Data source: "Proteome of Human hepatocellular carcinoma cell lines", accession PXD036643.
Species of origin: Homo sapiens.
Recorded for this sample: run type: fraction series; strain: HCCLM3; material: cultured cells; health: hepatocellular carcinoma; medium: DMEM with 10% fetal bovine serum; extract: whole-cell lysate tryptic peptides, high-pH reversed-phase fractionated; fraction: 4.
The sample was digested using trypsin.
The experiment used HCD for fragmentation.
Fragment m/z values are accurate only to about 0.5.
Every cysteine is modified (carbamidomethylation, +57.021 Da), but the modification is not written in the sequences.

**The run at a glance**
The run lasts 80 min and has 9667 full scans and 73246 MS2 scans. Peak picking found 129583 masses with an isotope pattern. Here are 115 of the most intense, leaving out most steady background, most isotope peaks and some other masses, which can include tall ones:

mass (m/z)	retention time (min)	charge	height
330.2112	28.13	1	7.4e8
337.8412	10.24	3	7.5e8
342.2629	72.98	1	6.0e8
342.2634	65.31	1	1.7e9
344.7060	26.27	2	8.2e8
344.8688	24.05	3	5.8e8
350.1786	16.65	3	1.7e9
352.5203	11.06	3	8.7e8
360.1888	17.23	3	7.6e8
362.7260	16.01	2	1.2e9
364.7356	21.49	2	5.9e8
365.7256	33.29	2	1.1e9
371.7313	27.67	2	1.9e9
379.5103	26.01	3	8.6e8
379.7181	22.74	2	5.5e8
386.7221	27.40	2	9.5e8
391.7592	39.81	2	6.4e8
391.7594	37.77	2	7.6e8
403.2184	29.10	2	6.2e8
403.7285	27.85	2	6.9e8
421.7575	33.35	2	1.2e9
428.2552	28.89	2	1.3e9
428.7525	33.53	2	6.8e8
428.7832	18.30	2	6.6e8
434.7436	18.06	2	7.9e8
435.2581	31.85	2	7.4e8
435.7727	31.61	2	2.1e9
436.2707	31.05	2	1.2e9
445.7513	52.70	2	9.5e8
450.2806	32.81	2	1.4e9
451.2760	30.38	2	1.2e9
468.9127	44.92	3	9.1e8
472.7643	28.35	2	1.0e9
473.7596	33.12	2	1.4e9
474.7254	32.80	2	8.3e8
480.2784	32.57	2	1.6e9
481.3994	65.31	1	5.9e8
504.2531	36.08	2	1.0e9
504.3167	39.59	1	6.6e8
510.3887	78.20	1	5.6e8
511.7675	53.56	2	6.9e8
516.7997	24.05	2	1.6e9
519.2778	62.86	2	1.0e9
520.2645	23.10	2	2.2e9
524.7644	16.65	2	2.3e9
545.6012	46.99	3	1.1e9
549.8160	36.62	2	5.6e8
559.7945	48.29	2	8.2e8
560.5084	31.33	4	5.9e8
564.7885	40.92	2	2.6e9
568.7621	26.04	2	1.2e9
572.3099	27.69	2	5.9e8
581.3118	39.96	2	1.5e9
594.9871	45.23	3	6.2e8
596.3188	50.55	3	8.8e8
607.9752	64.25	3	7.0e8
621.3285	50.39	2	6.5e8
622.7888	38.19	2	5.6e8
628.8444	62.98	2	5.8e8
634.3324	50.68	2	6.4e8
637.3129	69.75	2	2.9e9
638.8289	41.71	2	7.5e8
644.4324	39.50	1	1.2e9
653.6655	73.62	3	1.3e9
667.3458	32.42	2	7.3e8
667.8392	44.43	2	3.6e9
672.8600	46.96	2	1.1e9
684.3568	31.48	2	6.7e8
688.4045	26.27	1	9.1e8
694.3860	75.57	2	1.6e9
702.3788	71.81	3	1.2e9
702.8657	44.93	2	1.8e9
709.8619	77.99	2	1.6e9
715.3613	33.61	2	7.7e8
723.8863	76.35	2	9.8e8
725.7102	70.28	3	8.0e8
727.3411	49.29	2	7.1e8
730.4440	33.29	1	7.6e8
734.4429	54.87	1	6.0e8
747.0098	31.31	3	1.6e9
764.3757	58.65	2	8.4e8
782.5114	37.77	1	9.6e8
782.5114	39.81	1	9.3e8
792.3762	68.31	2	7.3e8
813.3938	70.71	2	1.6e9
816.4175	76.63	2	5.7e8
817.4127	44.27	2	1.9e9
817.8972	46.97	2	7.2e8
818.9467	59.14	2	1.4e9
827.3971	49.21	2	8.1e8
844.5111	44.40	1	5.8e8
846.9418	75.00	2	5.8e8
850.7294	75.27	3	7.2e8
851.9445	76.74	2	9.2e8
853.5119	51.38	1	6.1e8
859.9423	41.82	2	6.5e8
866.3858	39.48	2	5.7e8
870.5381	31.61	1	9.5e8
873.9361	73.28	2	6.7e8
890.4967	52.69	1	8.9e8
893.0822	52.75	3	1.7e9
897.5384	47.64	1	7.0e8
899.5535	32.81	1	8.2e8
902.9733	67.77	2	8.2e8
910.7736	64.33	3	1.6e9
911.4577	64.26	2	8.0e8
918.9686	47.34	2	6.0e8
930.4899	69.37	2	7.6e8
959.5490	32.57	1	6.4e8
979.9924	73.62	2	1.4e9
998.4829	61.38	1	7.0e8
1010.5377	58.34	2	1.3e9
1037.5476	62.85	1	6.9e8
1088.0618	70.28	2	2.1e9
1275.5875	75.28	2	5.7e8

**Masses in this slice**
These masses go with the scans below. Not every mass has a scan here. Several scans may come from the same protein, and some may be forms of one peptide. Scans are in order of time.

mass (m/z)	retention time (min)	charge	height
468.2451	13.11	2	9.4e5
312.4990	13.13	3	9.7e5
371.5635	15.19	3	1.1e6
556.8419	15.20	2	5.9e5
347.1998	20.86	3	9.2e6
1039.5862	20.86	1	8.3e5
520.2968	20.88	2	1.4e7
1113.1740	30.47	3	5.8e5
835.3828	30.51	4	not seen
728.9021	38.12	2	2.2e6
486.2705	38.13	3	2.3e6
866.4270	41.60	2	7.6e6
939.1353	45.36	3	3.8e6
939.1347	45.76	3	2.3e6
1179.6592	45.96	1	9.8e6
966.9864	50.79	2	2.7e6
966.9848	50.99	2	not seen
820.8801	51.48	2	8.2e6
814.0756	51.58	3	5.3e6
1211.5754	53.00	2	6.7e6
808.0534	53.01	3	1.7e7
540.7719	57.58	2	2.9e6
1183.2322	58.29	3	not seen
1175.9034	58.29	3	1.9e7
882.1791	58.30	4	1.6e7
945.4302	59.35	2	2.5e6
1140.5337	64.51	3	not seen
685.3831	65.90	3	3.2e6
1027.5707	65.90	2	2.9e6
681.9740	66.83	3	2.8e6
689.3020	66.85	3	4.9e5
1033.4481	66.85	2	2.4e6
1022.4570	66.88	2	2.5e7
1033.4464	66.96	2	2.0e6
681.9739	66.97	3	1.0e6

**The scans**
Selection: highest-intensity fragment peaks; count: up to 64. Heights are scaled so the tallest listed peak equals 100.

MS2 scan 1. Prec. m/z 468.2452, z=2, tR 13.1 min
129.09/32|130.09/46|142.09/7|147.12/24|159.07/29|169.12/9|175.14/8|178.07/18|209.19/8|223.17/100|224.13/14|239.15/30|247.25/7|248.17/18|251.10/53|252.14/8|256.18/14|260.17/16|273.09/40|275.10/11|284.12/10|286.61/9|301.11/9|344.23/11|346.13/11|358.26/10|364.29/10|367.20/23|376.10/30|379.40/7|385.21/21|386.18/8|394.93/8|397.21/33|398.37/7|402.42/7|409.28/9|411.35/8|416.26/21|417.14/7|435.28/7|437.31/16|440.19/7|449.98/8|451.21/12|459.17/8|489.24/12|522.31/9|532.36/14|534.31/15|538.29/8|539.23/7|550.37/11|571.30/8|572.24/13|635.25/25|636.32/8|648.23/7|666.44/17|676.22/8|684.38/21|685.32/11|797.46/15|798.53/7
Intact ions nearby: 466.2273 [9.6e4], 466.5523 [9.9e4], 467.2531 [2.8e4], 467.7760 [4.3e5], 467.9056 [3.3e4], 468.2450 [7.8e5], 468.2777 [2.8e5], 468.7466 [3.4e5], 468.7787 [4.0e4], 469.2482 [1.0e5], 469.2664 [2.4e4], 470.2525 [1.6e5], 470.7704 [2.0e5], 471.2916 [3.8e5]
Ions assigned:
147.12 y1+ +K
260.17 y2+ +I
397.21 y3+ +H
534.31 y4+ +H
635.25 y5+ +T
411.35 y6++ +W
301.11 b2+ +NW
539.23 b4+ +TH
676.22 b5+ +H
129.09 y1-H2O+
130.09 y1-NH3+
284.12 b2-NH3+
385.21 b3-NH3+
273.09 a2+
648.23 a5+
459.17 prec-H2O++
159.07 imm(W)
398.37 y3+ isotope
636.32 y5+ isotope
Possible identities:
1. NWTHHIK: 0.99
Source protein: Pleckstrin homology domain-containing family G member 3 (PLEKHG3, A1L390)

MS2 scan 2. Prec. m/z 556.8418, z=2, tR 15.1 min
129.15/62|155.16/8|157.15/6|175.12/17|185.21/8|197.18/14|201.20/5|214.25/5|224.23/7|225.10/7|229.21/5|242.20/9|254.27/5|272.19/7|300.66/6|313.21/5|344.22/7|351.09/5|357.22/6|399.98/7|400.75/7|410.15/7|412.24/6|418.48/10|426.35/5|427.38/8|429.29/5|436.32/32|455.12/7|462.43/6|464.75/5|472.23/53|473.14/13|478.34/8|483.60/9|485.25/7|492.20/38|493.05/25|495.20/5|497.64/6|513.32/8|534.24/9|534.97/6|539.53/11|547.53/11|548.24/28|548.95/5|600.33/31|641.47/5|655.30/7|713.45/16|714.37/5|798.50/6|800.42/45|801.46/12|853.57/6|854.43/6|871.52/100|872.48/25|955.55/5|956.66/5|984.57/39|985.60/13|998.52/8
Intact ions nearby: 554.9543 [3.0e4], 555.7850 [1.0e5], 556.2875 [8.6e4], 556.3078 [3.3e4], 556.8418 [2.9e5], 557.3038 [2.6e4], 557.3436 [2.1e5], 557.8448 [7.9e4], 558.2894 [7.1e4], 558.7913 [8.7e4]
Ions assigned:
175.12 y1+ +R
472.23 y4+ +PAE
600.33 y5+ +K
300.66 y5++
713.45 y6+ +L
800.42 y7+ +S
871.52 y8+ +A
436.32 y8++
984.57 y9+ +L
242.20 b2+ +KL
313.21 b3+ +A
513.32 b5+ +SL
641.47 b6+ +K
157.15 y1-H2O+
455.12 y4-NH3+
853.57 y8-H2O+
854.43 y8-NH3+
224.23 b2-H2O+
225.10 b2-NH3+
214.25 a2+
473.14 y4+ isotope
714.37 y6+ isotope
801.46 y7+ isotope
872.48 y8+ isotope
985.60 y9+ isotope
Possible identities:
1. KLASLKPAER: 0.99
Source protein: Vacuolar protein sorting-associated protein 18 homolog (VPS18, Q9P253)

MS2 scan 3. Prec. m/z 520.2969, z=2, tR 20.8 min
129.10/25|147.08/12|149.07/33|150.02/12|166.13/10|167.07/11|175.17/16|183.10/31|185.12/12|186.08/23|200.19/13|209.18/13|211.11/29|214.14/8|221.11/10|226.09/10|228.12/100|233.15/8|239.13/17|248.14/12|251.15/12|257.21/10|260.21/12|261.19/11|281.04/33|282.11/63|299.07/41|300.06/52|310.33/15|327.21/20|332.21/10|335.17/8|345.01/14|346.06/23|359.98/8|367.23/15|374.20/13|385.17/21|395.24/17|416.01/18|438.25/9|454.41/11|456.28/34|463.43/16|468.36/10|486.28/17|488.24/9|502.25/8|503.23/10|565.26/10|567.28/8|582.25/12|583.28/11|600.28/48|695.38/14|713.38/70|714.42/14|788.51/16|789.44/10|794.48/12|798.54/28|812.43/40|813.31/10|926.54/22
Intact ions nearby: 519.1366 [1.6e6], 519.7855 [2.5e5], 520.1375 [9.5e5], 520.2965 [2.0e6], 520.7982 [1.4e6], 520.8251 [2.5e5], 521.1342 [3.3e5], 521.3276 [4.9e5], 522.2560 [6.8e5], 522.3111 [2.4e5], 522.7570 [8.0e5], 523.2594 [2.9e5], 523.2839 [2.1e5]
Ions assigned:
147.08 y1+ +K
248.14 y2+ +T
385.17 y3+ +H
486.28 y4+ +T
600.28 y5+ +N
713.38 y6+ +I
812.43 y7+ +V
926.54 y8+ +N
228.12 b2+ +LN
327.21 b3+ +V
129.10 y1-H2O+
367.23 y3-H2O+
582.25 y5-H2O+
695.38 y6-H2O+
794.48 y7-H2O+
211.11 b2-NH3+
200.19 a2+
299.07 a3+
714.42 y6+ isotope
813.31 y7+ isotope
Possible identities:
1. LNVINTHTK: 0.99
Source protein: Signal recognition particle subunit SRP72 (SRP72, O76094)

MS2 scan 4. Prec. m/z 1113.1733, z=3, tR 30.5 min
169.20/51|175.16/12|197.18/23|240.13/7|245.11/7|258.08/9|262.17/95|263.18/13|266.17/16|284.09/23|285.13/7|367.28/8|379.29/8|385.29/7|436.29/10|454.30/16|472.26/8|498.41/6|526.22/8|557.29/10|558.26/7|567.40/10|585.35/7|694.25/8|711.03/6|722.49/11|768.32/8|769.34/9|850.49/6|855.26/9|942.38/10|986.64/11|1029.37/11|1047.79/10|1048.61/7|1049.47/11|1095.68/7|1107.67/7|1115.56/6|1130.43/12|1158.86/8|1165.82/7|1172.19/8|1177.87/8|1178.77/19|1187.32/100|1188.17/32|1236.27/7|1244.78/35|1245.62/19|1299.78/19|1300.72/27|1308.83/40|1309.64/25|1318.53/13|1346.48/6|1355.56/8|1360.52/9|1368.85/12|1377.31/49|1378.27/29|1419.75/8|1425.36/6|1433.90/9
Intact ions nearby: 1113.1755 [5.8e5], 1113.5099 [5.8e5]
Ions assigned:
175.16 y1+ +R
262.17 y2+ +S
768.32 y7+
855.26 y8+ +S
942.38 y9+ +S
1029.37 y10+ +S
1130.43 y11+ +T
1318.53 y13+ +ST
1419.75 y14+ +T
986.64 y19++
1158.86 y22++ +SQE
1187.32 y23++ +G
1244.78 y24++ +D
1308.83 y25++ +Q
1377.31 y26++ +H
1433.90 y27++ +L
1047.79 y30+++ +STS
197.18 b2+ +PV
284.09 b3+ +S
385.29 b4+ +T
472.26 b5+ +S
585.35 b6+ +L
722.49 b7+ +H
850.49 b8+ +Q
245.11 y2-NH3+
694.25 y6-NH3+
1299.78 y25-H2O++
266.17 b3-H2O+
367.28 b4-H2O+
454.30 b5-H2O+
567.40 b6-H2O+
1095.68 b21-H2O++
169.20 a2+
Possible identities:
1. PVSTSLHQDGSQERPVSLTSTTSSSGSSCDSR: 0.99
Source protein: Pleckstrin homology domain-containing family G member 3 (PLEKHG3, A1L390)

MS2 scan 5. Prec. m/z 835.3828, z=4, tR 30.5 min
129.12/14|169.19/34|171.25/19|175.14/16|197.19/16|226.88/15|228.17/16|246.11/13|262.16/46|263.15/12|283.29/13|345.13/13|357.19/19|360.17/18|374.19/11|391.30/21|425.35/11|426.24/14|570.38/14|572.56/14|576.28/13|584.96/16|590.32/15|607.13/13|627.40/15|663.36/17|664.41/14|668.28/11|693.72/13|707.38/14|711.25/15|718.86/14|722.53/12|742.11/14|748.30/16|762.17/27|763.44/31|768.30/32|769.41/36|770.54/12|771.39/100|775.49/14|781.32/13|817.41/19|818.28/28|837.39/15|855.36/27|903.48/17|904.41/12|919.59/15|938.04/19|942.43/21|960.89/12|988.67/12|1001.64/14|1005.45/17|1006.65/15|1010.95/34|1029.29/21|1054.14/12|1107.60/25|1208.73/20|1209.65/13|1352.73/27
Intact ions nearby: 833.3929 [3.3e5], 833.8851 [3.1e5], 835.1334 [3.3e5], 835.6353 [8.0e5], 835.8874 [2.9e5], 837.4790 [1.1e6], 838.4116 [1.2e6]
Ions assigned:
175.14 y1+ +R
262.16 y2+ +S
711.25 y6+
768.30 y7+ +G
855.36 y8+ +S
942.43 y9+ +S
1029.29 y10+ +S
197.19 b2+ +PV
722.53 b7+
762.17 b14++
903.48 b17++ +PVS
1010.95 b19++ +LT
1054.14 b20++ +S
360.17 y3-NH3+
1005.45 b10-NH3+
1001.64 b19-H2O++
169.19 a2+
357.19 a4+
Possible identities:
1. PVSTSLHQDGSQERPVSLTSTTSSSGSSCDSR via the M+1 peak: 0.85
Source protein: Pleckstrin homology domain-containing family G member 3 (PLEKHG3, A1L390)

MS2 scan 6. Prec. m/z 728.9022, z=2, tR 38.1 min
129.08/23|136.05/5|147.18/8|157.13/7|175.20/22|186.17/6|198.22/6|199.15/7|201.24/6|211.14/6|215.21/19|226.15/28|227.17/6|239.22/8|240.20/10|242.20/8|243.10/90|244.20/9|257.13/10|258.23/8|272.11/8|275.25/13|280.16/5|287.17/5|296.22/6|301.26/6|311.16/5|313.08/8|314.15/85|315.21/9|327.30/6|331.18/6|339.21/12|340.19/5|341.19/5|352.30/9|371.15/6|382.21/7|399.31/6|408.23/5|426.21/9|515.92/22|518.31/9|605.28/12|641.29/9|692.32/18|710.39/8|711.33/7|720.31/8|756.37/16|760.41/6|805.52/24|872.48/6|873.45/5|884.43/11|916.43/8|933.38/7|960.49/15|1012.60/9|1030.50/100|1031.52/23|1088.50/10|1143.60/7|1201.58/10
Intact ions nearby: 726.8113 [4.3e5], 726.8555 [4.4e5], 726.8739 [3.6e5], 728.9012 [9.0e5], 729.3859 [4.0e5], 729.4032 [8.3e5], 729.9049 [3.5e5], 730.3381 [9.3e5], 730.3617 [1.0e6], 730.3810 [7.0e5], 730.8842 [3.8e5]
Ions assigned:
147.18 y1+ +K
275.25 y2+ +K
518.31 y5+ +GAD
605.28 y6+ +S
692.32 y7+ +S
805.52 y8+ +L
933.38 y9+ +Q
1030.50 y10+ +P
515.92 y10++
1143.60 y11+ +L
243.10 b2+ +LE
314.15 b3+ +A
129.08 y1-H2O+
257.13 y2-H2O+
916.43 y9-NH3+
1012.60 y10-H2O+
296.22 b3-H2O+
215.21 a2+
399.31 a4+
1031.52 y10+ isotope
Possible identities:
1. LEALPQLSSGADKK: 0.99
Source protein: Exocyst complex component 2 (EXOC2, Q96KP1)

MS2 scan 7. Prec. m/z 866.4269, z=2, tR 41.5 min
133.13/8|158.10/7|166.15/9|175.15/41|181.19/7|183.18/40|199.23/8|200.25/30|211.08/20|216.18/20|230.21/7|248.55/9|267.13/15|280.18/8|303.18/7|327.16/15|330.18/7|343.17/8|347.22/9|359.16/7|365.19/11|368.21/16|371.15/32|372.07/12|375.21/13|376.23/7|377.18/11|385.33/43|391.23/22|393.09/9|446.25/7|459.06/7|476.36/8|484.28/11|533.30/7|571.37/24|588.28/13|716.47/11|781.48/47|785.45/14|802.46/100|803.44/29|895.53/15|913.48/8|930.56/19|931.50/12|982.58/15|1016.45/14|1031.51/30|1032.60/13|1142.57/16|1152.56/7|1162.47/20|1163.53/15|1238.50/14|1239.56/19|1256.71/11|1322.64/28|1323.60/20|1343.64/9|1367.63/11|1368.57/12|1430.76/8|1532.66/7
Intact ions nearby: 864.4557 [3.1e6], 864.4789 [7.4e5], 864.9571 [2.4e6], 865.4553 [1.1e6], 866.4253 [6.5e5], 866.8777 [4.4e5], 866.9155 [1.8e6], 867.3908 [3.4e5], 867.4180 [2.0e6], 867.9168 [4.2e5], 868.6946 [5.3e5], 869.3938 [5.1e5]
Ions assigned:
175.15 y1+ +R
446.25 y4+ +GTL
533.30 y5+ +S
1031.51 y10+
1162.47 y11+ +M
1322.64 y12+ +C
1532.66 y14+ +PL
200.25 b2+ +AQ
1343.64 b13+
158.10 y1-NH3+
183.18 b2-NH3+
280.18 b3-NH3+
785.45 b7-NH3+ or y8-NH3+
802.46 y8+ or b7+
930.56 y9+ or b8+
1032.60 y10+ isotope
1163.53 y11+ isotope
1323.60 y12+ isotope
Possible identities:
1. AQPLCMTQPTASGTLR: 0.99
Source protein: Rhotekin (RTKN, Q9BST9)

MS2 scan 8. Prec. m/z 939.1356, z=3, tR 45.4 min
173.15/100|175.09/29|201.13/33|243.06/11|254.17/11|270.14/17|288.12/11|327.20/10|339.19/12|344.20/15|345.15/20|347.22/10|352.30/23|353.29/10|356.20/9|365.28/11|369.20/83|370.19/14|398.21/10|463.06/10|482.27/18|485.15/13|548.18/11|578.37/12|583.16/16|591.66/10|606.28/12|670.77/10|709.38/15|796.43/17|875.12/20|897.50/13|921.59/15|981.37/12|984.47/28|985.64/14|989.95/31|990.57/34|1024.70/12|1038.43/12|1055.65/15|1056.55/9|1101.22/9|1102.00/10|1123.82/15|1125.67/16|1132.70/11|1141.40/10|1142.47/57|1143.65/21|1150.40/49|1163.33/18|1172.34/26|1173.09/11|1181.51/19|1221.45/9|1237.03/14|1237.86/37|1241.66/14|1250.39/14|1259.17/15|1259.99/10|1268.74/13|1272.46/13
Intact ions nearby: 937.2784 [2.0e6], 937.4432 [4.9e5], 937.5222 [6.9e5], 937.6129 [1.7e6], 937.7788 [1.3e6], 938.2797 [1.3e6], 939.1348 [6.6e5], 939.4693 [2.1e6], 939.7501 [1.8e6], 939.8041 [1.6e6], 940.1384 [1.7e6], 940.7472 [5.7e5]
Ions assigned:
175.09 y1+ +R
369.20 y3+ +PP
482.27 y4+ +I
709.38 y6+ +NI
796.43 y7+ +S
897.50 y8+ +T
984.47 y9+ +S
1055.65 y10+ +A
1142.47 y11+ +S
1241.66 y12+ +V
989.95 y20++
201.13 b2+ +TV
288.12 b3+ +S
254.17 y2-H2O+
578.37 y5-NH3+
1024.70 y21-H3PO4++
1259.17 y26-H3PO4++
270.14 b3-H2O+
1102.00 b23-H2O++
173.15 a2+
1172.34 y24-H3PO4++ or y23++
1272.46 b26++ or b27-H3PO4++
370.19 y3+ isotope
985.64 y9+ isotope
1056.55 y10+ isotope
1143.65 y11+ isotope
Possible identities:
1. TVSSPPTS[Phospho]PRPGSAATVSASTSNIIPPR: 0.80
2. TVSS[Phospho]PPTSPRPGSAATVSASTSNIIPPR: 0.10
The fragments leave the site open.
Source protein: Signal recognition particle subunit SRP72 (SRP72, O76094)

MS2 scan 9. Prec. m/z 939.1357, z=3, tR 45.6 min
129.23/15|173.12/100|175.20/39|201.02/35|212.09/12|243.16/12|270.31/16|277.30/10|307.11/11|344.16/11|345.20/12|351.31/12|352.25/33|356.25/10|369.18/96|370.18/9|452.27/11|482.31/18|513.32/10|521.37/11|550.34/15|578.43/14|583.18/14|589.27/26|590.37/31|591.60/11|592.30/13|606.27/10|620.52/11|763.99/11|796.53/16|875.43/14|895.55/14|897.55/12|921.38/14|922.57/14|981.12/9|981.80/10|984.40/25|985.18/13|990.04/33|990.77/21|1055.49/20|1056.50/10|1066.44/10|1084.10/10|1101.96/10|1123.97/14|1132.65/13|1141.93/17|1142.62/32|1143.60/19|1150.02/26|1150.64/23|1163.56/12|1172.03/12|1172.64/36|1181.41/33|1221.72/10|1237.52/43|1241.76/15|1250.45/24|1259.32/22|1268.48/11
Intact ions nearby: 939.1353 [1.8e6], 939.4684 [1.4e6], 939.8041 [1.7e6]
Ions assigned: no ion series assigned
Possible identities: no peptide assigned

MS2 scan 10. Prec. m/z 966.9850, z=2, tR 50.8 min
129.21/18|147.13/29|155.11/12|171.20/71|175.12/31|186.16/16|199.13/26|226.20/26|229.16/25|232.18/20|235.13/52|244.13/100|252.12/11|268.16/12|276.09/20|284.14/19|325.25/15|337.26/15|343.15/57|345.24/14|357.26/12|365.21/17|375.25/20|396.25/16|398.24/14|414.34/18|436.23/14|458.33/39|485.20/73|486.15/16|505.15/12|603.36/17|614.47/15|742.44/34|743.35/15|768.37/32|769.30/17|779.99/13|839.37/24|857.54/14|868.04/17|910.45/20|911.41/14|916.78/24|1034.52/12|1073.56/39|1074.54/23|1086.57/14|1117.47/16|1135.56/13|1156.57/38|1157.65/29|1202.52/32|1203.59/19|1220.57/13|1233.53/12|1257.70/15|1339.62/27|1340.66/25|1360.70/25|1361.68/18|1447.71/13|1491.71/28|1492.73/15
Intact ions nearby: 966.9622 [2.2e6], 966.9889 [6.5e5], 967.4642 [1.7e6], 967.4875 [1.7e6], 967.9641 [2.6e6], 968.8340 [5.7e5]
Ions assigned:
147.13 y1+ +K
244.13 y2+ +P
357.26 y3+ +L
458.33 y4+ +T
1156.57 y10+
1257.70 y11+ +T
1491.71 y13+ +PH
910.45 y16++ +DNV
229.16 b2+ +LD
343.15 b3+ +N
226.20 y2-H2O+
325.25 b3-H2O+
1447.71 a13+
1157.65 y10+ isotope
1492.73 y13+ isotope
Possible identities:
1. LDNVPHTPSSYIETLPK with a sodium ion in place of a proton (+21.982 Da) (unlocalised): 0.90
Source protein: Nucleosome assembly protein 1-like 4 (NAP1L4, Q99733)

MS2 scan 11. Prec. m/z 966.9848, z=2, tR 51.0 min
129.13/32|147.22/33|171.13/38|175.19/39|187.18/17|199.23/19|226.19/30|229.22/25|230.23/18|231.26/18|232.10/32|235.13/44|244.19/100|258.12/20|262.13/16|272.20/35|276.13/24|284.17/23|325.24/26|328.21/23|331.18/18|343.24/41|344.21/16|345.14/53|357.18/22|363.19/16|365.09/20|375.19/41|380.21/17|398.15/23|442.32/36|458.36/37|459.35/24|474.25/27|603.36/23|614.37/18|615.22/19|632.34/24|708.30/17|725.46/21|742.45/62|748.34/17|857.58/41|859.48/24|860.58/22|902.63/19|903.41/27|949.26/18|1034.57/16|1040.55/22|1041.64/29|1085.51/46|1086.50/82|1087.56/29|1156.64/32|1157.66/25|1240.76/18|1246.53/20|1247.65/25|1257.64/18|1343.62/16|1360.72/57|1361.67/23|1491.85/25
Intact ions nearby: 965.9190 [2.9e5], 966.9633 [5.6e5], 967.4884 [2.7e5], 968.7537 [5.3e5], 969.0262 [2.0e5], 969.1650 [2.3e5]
Same precursor as scan 10 and at about the same time. Recurring here: that scan's b3+, y1+, y2+, y3+, y4+, y10+, y11+ and y13+.
Ions assigned:
147.22 y1+ +K
244.19 y2+ +P
357.18 y3+ +L
458.36 y4+ +T
1156.64 y10+
1257.64 y11+ +T
1491.85 y13+ +PH
229.22 b2+ +LD
343.24 b3+ +N
442.32 b4+ +V
129.13 y1-H2O+
226.19 y2-H2O+
1041.64 y9-H2O+
1240.76 y11-NH3+
325.24 b3-H2O+
1157.66 y10+ isotope
Possible identities:
1. LDNVPHTPSSYIETLPK and a sodium ion in place of a proton (+21.982 Da), position not fixed by the fragments: 0.90
Source protein: Nucleosome assembly protein 1-like 4 (NAP1L4, Q99733)

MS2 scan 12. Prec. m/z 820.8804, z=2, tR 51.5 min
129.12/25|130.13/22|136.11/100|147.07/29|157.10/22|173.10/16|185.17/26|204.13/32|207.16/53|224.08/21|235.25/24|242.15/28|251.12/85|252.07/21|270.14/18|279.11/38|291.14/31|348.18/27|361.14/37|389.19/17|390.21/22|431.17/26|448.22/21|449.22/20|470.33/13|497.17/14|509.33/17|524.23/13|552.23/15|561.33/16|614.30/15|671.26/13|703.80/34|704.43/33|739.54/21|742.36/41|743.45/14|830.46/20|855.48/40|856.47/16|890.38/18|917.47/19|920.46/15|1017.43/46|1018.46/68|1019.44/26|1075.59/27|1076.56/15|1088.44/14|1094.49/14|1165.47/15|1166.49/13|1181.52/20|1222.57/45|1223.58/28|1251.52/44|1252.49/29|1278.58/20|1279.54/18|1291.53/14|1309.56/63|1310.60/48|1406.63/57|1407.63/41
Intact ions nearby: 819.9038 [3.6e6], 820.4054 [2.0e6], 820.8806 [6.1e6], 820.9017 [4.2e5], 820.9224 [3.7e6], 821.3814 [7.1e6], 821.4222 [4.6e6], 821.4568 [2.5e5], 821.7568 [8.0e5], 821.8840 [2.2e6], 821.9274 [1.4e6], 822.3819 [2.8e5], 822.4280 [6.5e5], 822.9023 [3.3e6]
Ions assigned:
147.07 y1+ +K
204.13 y2+ +G
291.14 y3+ +S
390.21 y4+ +V
671.26 y7+ +SGD[Cation:Na]
742.36 y8+ +A
855.48 y9+ +I
1018.46 y10+ +Y
1165.47 y11+ +F
1222.57 y12+ +G
1309.56 y13+ +S
1406.63 y14+ +P
703.80 y14++
739.54 y15++ +A
1251.52 b12+
129.12 y1-H2O+
1291.53 y13-H2O+
207.16 a2+
448.22 a5+
743.45 y8+ isotope
856.47 y9+ isotope
1019.44 y10+ isotope
1166.49 y11+ isotope
1223.58 y12+ isotope
1252.49 b12+ isotope
1310.60 y13+ isotope
1407.63 y14+ isotope
Possible identities:
1. YAPSGFYIASGDVSGK plus a sodium ion in place of a proton (+21.982 Da), site not determined: 0.90
Source protein: WD repeat-containing protein 1 (WDR1, O75083)

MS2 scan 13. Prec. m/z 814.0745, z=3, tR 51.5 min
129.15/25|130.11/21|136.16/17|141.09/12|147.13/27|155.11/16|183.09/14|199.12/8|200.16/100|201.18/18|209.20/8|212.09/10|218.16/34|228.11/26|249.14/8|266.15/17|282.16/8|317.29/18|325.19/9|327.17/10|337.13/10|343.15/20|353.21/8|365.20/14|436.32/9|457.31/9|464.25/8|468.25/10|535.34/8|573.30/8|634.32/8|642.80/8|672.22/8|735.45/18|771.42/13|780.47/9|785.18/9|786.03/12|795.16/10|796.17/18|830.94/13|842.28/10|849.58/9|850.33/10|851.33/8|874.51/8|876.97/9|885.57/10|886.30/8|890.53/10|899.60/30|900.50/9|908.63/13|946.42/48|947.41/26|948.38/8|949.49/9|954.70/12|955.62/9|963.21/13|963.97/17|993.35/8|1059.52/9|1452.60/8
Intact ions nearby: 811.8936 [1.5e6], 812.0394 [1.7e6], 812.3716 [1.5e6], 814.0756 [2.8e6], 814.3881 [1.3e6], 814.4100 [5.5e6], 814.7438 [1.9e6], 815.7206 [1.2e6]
Ions assigned:
147.13 y1+ +K
218.16 y2+ +A
317.29 y3+ +V
780.47 y7+
908.63 y16++
228.11 b2+ +NI
343.15 b3+ +D
457.31 b4+ +N
946.42 b9+
1059.52 b10+ +I
1452.60 b13+ +YTE
830.94 b15++ +HA
899.60 b16++ +H
642.80 b17+++ +Q
129.15 y1-H2O+
249.14 y5-H2O++
325.19 b3-H2O+
890.53 b16-H2O++
200.16 a2+ or y2-H2O+
136.16 imm(Y)
947.41 b9+ isotope
Possible identities:
1. NIDNPALADIYTEHAHQVVVAK and a sodium ion in place of a proton (+21.982 Da), position not fixed by the fragments: 0.90
Source protein: WD repeat-containing protein 1 (WDR1, O75083)

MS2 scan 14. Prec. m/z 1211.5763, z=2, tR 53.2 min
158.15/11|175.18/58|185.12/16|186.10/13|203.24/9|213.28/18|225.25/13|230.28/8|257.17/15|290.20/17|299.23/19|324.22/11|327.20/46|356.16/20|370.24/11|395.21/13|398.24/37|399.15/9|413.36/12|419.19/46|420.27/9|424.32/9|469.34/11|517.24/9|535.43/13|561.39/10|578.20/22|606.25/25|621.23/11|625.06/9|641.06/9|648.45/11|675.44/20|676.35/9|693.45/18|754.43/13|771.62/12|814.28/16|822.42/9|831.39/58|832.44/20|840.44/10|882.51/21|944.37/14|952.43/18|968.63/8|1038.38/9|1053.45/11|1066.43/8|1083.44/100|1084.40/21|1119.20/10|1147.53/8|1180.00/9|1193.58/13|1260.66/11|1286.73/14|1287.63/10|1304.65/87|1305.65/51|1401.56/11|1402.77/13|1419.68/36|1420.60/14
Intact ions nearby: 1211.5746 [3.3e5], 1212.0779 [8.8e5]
Ions assigned:
175.18 y1+ +R
290.20 y2+ +D
419.19 y3+ +E
621.23 y5+ +SD
831.39 y7+ +PI
944.37 y8+ +L
1304.65 y12+
1419.68 y13+ +N[Deamidated]
213.28 b2+ +VI
327.20 b3+ +N
398.24 b4+ +A
469.34 b5+ +A
606.25 b6+ +H
693.45 b7+ +S
840.44 b8+ +F
158.15 y1-NH3+
517.24 y4-NH3+
675.44 b7-H2O+
822.42 b8-H2O+
185.12 a2+
299.23 a3+
370.24 a4+
1147.53 a11+
399.15 b4+ isotope
420.27 y3+ isotope
832.44 y7+ isotope
1305.65 y12+ isotope
1420.60 y13+ isotope
Possible identities:
1. VINAAHSFYN[Deamidated]GTTTLPISDEDR: 0.90
Source protein: GMP synthase [glutamine-hydrolyzing] (GMPS, P49915)

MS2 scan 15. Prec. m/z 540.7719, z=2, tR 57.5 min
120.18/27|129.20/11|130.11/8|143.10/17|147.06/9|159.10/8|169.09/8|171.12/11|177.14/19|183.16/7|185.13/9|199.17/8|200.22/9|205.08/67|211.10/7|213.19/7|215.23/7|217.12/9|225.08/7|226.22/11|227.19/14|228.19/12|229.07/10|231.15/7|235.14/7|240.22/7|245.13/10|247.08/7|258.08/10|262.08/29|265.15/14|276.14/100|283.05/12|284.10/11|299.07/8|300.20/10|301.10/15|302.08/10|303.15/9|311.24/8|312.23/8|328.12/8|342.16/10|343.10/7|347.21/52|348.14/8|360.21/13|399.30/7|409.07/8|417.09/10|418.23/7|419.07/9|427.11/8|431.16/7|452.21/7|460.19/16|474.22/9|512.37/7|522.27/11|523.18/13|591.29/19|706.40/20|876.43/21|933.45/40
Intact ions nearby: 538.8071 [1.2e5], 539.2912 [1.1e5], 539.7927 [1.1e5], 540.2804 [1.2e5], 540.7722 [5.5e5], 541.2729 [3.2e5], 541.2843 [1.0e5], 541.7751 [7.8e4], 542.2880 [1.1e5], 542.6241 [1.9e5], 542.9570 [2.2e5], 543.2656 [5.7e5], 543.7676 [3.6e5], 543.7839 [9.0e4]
Ions assigned:
431.16 y4+
706.40 y6+ +FQ
933.45 y9+ +GGI
262.08 b3+ +FGG
522.27 b5+ +IF
177.14 a2+
347.21 a4+
205.08 y2+ or b2+
876.43 y8+ or b8+
Possible identities:
1. FGGIFQEPVS: 0.99
Source protein: Very large A-kinase anchor protein (CRYBG3, Q68DQ2)

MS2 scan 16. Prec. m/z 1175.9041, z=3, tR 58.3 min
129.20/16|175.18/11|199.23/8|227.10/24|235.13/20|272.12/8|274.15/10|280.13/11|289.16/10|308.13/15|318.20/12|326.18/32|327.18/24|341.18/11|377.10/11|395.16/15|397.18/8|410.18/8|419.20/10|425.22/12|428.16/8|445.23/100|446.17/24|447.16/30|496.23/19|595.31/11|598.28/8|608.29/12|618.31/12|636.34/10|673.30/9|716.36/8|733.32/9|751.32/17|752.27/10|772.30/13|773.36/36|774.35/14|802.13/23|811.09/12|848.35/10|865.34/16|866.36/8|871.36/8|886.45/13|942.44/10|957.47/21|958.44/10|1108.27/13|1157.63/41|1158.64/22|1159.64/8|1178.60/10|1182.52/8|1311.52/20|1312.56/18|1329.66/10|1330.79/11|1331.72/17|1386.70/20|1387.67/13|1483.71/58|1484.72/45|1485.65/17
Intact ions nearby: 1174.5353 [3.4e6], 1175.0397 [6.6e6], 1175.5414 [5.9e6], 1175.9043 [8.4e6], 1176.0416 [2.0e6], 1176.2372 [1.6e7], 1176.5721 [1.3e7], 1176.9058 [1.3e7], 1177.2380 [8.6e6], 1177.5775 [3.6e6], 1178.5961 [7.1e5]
Ions assigned:
175.18 y1+ +R
274.15 y2+ +V
445.23 y4+ +GN
716.36 y7+ +GVD
773.36 y8+ +G
886.45 y9+ +I
957.47 y10+ +A
1157.63 y12+ +TV
1329.66 y14+ +GD
1386.70 y15+ +G
1483.71 y16+ +P
811.09 y17++ +H
1108.27 y23++
289.16 b2+ +KC
636.34 b5+ +FSI
751.32 b6+ +D
865.34 b7+ +N
1182.52 b10+ +PGY
1311.52 b11+ +E
428.16 y4-NH3+
272.12 b2-NH3+
618.31 b5-H2O+
848.35 b7-NH3+
608.29 a5+
446.17 y4+ isotope
752.27 b6+ isotope
774.35 y8+ isotope
866.36 b7+ isotope
958.44 y10+ isotope
1158.64 y12+ isotope
1312.56 b11+ isotope
1387.67 y15+ isotope
1484.72 y16+ isotope
Possible identities:
1. KCFSIDNPGYEPEVVAVHPGGDTVAIGGVDGNVR: 0.99
Source protein: WD repeat-containing protein 1 (WDR1, O75083)

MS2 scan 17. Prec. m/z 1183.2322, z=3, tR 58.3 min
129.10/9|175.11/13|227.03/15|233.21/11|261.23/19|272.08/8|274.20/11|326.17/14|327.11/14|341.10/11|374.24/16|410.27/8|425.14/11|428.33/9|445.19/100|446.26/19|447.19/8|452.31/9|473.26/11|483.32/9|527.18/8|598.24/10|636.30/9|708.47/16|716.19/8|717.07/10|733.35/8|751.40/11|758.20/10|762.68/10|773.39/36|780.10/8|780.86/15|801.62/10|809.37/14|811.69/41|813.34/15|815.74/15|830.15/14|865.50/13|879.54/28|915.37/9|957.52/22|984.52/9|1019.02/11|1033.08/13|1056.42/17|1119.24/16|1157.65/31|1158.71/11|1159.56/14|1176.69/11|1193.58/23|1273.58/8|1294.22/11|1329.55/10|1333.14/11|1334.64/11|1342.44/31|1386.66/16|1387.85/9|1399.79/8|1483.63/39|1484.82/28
Compared with scan 16, the neutral mass is about 21.98 Da heavier. Recurring here: that scan's y2+, y4+, y8+, y10+, y12+, y14+, y15+ and y16+.
Ions assigned:
175.11 y1+ +R
274.20 y2+ +V
445.19 y4+ +GN
773.39 y8+
957.52 y10+ +AI
1056.42 y11+ +V
1157.65 y12+ +T
1329.55 y14+ +GD
1386.66 y15+ +G
1483.63 y16+ +P
1342.44 y27++
636.30 b5+
751.40 b6+ +D
865.50 b7+ +N
879.54 b15++
915.37 b16++ +A
1033.08 b18++ +VH
1333.14 y27-H2O++
272.08 b2-NH3+
716.19 y7+ or b12++
446.26 y4+ isotope
1158.71 y12+ isotope
1387.85 y15+ isotope
1484.82 y16+ isotope
Possible identities:
1. KCFSIDNPGYEPEVVAVHPGGDTVAIGGVDGNVR and a sodium ion in place of a proton (+21.982 Da), position not fixed by the fragments: 0.90
Source protein: WD repeat-containing protein 1 (WDR1, O75083)

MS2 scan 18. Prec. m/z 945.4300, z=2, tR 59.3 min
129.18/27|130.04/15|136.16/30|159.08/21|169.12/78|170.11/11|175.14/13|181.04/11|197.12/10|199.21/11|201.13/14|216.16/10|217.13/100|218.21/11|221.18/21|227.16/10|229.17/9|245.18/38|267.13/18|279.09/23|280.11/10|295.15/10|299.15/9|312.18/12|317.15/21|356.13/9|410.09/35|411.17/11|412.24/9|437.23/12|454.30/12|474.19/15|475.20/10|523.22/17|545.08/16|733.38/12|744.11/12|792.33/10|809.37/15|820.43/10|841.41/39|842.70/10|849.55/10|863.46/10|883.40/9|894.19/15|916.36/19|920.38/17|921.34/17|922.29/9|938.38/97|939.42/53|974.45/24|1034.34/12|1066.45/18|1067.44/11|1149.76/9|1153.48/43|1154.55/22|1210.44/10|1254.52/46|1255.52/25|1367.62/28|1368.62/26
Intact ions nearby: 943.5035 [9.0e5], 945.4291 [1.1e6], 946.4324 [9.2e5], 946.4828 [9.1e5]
Ions assigned:
356.13 y2+ +WE[Cation:Na]
744.11 y6+
841.41 y7+ +P
938.38 y8+ +P
1066.45 y9+ +K
1153.48 y10+ +S
1254.52 y11+ +T
1367.62 y12+ +L
245.18 b2+ +IM
523.22 b4+ +YD
920.38 y8-H2O+
227.16 b2-H2O+
217.13 a2+
136.16 imm(Y)
159.08 imm(W)
939.42 y8+ isotope
1067.44 y9+ isotope
1154.55 y10+ isotope
1255.52 y11+ isotope
1368.62 y12+ isotope
Possible identities:
1. IMYDLTSKPPGTTEWE + a sodium ion in place of a proton (+21.982 Da) (site open): 0.90
Source protein: GMP synthase [glutamine-hydrolyzing] (GMPS, P49915)

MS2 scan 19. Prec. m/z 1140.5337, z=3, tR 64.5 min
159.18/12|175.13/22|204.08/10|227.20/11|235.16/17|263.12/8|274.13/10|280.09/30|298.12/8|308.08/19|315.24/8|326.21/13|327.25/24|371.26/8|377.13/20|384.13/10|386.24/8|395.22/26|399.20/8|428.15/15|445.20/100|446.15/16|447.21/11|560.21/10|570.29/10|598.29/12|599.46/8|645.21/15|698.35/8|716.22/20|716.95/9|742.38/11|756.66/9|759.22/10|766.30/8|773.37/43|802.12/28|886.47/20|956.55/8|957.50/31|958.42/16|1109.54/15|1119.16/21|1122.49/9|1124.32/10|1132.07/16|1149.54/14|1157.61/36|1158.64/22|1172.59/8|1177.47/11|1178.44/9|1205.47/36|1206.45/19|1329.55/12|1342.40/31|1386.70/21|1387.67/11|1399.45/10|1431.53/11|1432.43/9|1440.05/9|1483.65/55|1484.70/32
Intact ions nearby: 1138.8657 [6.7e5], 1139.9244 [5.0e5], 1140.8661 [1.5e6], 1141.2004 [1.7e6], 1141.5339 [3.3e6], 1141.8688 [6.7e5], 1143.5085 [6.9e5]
Relative to scan 17, this peptide measures about 128.10 Da lighter. Recurring here: that scan's y2+, y4+, y8+, y10+, y12+, y14+, y15+ and y16+.
Ions assigned:
175.13 y1+ +R
274.13 y2+ +V
445.20 y4+ +GN
560.21 y5+ +D
773.37 y8+ +GGV
886.47 y9+ +I
957.50 y10+ +A
1157.61 y12+ +TV
1329.55 y14+ +GD
1386.70 y15+ +G
1483.65 y16+ +P
742.38 y16++
1172.59 y24++
308.08 b2+ +CF
395.22 b3+ +S
645.21 b5+ +ID[Cation:Na]
759.22 b6+ +N
1205.47 b10+
1431.53 b12+ +PE
1132.07 b21++
698.35 y7-H2O+
802.12 y17-H2O++
377.13 b3-H2O+
280.09 a2+
1177.47 a10+
716.22 y7+ or b12++
446.15 y4+ isotope
958.42 y10+ isotope
1158.64 y12+ isotope
1206.45 b10+ isotope
1387.67 y15+ isotope
1432.43 b12+ isotope
1484.70 y16+ isotope
Possible identities:
1. CFSIDNPGYEPEVVAVHPGGDTVAIGGVDGNVR with a sodium ion in place of a proton (+21.982 Da) (unlocalised): 0.90
Source protein: WD repeat-containing protein 1 (WDR1, O75083)

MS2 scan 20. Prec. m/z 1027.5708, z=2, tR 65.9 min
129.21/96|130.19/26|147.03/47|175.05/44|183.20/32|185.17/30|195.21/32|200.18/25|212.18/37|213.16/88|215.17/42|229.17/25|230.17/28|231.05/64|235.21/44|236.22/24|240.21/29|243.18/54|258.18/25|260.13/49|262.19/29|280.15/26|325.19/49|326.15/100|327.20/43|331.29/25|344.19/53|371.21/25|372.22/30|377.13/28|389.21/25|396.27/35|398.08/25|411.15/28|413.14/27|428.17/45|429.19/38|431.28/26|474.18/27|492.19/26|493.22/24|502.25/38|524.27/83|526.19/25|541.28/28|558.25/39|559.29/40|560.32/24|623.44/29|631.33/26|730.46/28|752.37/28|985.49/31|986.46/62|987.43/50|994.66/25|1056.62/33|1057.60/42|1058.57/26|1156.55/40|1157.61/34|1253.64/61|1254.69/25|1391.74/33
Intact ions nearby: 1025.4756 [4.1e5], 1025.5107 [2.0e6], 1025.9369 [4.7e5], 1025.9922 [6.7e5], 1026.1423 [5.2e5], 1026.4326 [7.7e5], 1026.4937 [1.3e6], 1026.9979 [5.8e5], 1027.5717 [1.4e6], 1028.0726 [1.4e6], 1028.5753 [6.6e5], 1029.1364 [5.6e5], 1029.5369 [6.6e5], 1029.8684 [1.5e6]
Ions assigned:
147.03 y1+ +K
260.13 y2+ +L
389.21 y3+ +E
502.25 y4+ +L
631.33 y5+ +E
730.46 y6+ +V
1156.55 y10+
1253.64 y11+ +P
231.05 b2+ +ET
344.19 b3+ +L
371.21 y3-H2O+
372.22 y3-NH3+
326.15 b3-H2O+
526.19 b5-H2O+
1157.61 y10+ isotope
1254.69 y11+ isotope
Possible identities:
1. ETLLSEKPNLAQVELELK: 0.99
Source protein: Organic solute transporter subunit beta (SLC51B, Q86UW2)

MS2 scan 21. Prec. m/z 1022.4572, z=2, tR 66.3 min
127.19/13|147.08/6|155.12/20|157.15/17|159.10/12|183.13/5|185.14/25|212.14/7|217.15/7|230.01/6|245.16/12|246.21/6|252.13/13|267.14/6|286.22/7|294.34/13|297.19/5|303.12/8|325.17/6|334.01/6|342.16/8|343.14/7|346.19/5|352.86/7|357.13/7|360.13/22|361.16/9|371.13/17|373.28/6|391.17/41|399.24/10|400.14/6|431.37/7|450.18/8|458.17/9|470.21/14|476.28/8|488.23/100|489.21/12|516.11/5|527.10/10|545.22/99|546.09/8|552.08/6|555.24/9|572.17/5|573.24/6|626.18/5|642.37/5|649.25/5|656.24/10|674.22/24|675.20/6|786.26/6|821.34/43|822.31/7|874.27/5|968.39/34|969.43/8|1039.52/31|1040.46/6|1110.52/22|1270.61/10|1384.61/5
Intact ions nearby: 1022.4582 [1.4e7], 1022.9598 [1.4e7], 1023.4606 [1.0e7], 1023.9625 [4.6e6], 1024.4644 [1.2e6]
Ions assigned:
147.08 y1+ +K
391.17 y3+ +PF
488.23 y4+ +P
674.22 y6+ +EG
821.34 y7+ +F
968.39 y8+ +F
1039.52 y9+ +A
1110.52 y10+ +A
1270.61 y11+ +C
1384.61 y12+ +N
185.14 b2+ +LA
286.22 b3+ +T
343.14 b4+ +G
373.28 y3-H2O+
470.21 y4-H2O+
656.24 y6-H2O+
325.17 b4-H2O+
642.37 b7-H2O+
157.15 a2+
545.22 y5+ or b6+
489.21 y4+ isotope
675.20 y6+ isotope
822.31 y7+ isotope
969.43 y8+ isotope
1040.46 y9+ isotope
Possible identities:
1. LATGSDDNCAAFFEGPPFK: 0.99
Source protein: WD repeat-containing protein 1 (WDR1, O75083)

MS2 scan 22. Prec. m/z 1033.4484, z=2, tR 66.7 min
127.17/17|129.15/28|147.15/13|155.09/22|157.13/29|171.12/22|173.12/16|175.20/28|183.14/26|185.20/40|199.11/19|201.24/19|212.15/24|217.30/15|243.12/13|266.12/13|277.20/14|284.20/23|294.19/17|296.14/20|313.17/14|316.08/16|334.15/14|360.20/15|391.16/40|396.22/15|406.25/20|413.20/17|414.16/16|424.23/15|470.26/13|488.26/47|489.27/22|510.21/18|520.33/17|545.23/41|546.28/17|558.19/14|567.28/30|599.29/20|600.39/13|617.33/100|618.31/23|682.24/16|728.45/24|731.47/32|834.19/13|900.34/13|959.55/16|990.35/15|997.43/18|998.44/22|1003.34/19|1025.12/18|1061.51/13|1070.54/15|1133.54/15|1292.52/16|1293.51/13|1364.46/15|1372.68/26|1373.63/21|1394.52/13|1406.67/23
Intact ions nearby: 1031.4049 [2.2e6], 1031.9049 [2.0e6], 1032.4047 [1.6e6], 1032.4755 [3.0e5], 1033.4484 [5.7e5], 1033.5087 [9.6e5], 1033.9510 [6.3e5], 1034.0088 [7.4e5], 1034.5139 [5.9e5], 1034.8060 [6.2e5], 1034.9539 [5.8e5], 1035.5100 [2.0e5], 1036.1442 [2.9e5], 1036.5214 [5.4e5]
Relative to scan 21, this peptide measures about 21.98 Da heavier. Shared peaks include that scan's b2+, y1+, y3+ and y4+. Shifted by that mass: scan 21's y8+ to 990.35, y9+ to 1061.51, y11+ to 1292.52, y12+ to 1406.67.
Ions assigned:
147.15 y1+ +K
294.19 y2+ +F
391.16 y3+ +P
488.26 y4+ +P
990.35 y8+
1061.51 y9+ +A
1292.52 y11+ +CA
1406.67 y12+ +N
185.20 b2+ +LA
129.15 y1-H2O+
470.26 y4-H2O+
157.13 a2+
545.23 b6+ or y5+
1293.51 y11+ isotope
Possible identities:
1. LATGSDDNCAAFFEGPPFK, carrying a sodium ion in place of a proton (+21.982 Da) at an undetermined site: 0.90
Source protein: WD repeat-containing protein 1 (WDR1, O75083)

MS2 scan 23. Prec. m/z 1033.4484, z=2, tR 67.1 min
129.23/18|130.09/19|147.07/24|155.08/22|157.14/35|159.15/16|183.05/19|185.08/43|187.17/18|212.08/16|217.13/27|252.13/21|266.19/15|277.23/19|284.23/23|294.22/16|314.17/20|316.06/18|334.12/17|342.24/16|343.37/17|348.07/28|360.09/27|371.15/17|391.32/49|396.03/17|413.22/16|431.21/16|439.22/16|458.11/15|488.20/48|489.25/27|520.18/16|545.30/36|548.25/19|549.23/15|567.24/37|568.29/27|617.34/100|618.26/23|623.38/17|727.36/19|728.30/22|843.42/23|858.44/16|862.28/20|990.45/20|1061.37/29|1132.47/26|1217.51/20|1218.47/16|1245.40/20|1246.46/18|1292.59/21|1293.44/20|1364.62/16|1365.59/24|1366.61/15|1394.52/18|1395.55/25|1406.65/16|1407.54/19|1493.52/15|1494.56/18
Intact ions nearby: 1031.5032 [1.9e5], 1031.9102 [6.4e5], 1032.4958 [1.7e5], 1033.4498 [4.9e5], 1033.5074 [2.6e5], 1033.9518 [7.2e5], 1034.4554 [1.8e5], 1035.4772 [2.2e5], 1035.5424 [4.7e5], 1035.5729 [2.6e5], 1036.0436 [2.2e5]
The same precursor as scan 22 and at about the same time. The peaks in common include scan 22's y1+, y2+, y3+, y4+, y8+, y9+, y11+ and y12+.
Ions assigned:
147.07 y1+ +K
294.22 y2+ +F
391.32 y3+ +P
488.20 y4+ +P
545.30 y5+ +G
843.42 y7+ +FE[Cation:Na]
990.45 y8+ +F
1061.37 y9+ +A
1132.47 y10+ +A
567.24 y10++
1292.59 y11+ +C
1406.65 y12+ +N
862.28 y15++ +SDD
185.08 b2+ +LA
130.09 y1-NH3+
277.23 y2-NH3+
157.14 a2+
1293.44 y11+ isotope
Possible identities:
1. LATGSDDNCAAFFEGPPFK, carrying a sodium ion in place of a proton (+21.982 Da) at an undetermined site: 0.90
Source protein: WD repeat-containing protein 1 (WDR1, O75083)

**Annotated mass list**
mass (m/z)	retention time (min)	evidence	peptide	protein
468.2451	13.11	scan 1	NWTHHIK	PLEKHG3
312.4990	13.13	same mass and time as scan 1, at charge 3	NWTHHIK	PLEKHG3
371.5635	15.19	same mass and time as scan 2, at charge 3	KLASLKPAER	VPS18
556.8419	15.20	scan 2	KLASLKPAER	VPS18
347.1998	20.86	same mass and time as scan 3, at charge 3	LNVINTHTK	SRP72
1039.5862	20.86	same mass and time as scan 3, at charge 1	LNVINTHTK	SRP72
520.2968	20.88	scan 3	LNVINTHTK	SRP72
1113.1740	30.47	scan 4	PVSTSLHQDGSQERPVSLTSTTSSSGSSCDSR	PLEKHG3
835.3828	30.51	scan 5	PVSTSLHQDGSQERPVSLTSTTSSSGSSCDSR via the M+1 peak	PLEKHG3
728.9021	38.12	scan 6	LEALPQLSSGADKK	EXOC2
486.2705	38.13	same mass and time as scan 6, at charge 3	LEALPQLSSGADKK	EXOC2
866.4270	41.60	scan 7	AQPLCMTQPTASGTLR	RTKN
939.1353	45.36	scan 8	TVSSPPTS[Phospho]PRPGSAATVSASTSNIIPPR (site uncertain)	SRP72
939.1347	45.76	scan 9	not assigned	-
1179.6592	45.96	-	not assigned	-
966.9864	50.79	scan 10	LDNVPHTPSSYIETLPK and a sodium ion in place of a proton (+21.982 Da), position not fixed by the fragments	NAP1L4
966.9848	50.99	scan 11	LDNVPHTPSSYIETLPK with a sodium ion in place of a proton (+21.982 Da); the site is not settled	NAP1L4
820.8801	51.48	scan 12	YAPSGFYIASGDVSGK with a sodium ion in place of a proton (+21.982 Da); the site is not settled	WDR1
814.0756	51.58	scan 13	NIDNPALADIYTEHAHQVVVAK, carrying a sodium ion in place of a proton (+21.982 Da) at an undetermined site	WDR1
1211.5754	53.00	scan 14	VINAAHSFYN[Deamidated]GTTTLPISDEDR	GMPS
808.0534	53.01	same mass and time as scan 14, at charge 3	VINAAHSFYN[Deamidated]GTTTLPISDEDR	GMPS
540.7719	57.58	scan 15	FGGIFQEPVS	CRYBG3
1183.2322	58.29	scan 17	KCFSIDNPGYEPEVVAVHPGGDTVAIGGVDGNVR with a sodium ion in place of a proton (+21.982 Da); the site is not settled	WDR1
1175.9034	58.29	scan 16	KCFSIDNPGYEPEVVAVHPGGDTVAIGGVDGNVR	WDR1
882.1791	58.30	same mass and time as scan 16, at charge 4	KCFSIDNPGYEPEVVAVHPGGDTVAIGGVDGNVR	WDR1
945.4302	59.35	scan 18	IMYDLTSKPPGTTEWE, carrying a sodium ion in place of a proton (+21.982 Da) at an undetermined site	GMPS
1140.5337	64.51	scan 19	CFSIDNPGYEPEVVAVHPGGDTVAIGGVDGNVR with a sodium ion in place of a proton (+21.982 Da); the site is not settled	WDR1
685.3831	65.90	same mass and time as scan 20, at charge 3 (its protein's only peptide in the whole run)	ETLLSEKPNLAQVELELK	SLC51B (rests on one peptide)
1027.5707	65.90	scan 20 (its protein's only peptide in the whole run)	ETLLSEKPNLAQVELELK	SLC51B (rests on one peptide)
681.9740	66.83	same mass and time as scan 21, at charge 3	LATGSDDNCAAFFEGPPFK	WDR1
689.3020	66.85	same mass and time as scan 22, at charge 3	LATGSDDNCAAFFEGPPFK, carrying a sodium ion in place of a proton (+21.982 Da) at an undetermined site	WDR1
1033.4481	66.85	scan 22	LATGSDDNCAAFFEGPPFK with a sodium ion in place of a proton (+21.982 Da); the site is not settled	WDR1
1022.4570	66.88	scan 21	LATGSDDNCAAFFEGPPFK	WDR1
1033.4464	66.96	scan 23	LATGSDDNCAAFFEGPPFK + a sodium ion in place of a proton (+21.982 Da) (site open)	WDR1
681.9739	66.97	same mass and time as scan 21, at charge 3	LATGSDDNCAAFFEGPPFK	WDR1

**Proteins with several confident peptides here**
- Scans 1, 4 and 5: 2 peptides of Pleckstrin homology domain-containing family G member 3 (PLEKHG3, A1L390). These scans cover residues 2-33 and 384-390 of its 1219 residues.
- Scans 3 and 8: 2 peptides of Signal recognition particle subunit SRP72 (SRP72, O76094). These scans cover residues 65-73 and 618-645 of its 671 residues.
- Scans 12, 13, 16, 17, 19, 21, 22 and 23: 5 peptides of WD repeat-containing protein 1 (WDR1, O75083). These scans cover residues 44-81, 162-180 and 437-470 of its 606 residues.
- Scans 14 and 18: 2 peptides of GMP synthase [glutamine-hydrolyzing] (GMPS, P49915). These scans cover residues 296-317 and 678-693 of its 693 residues.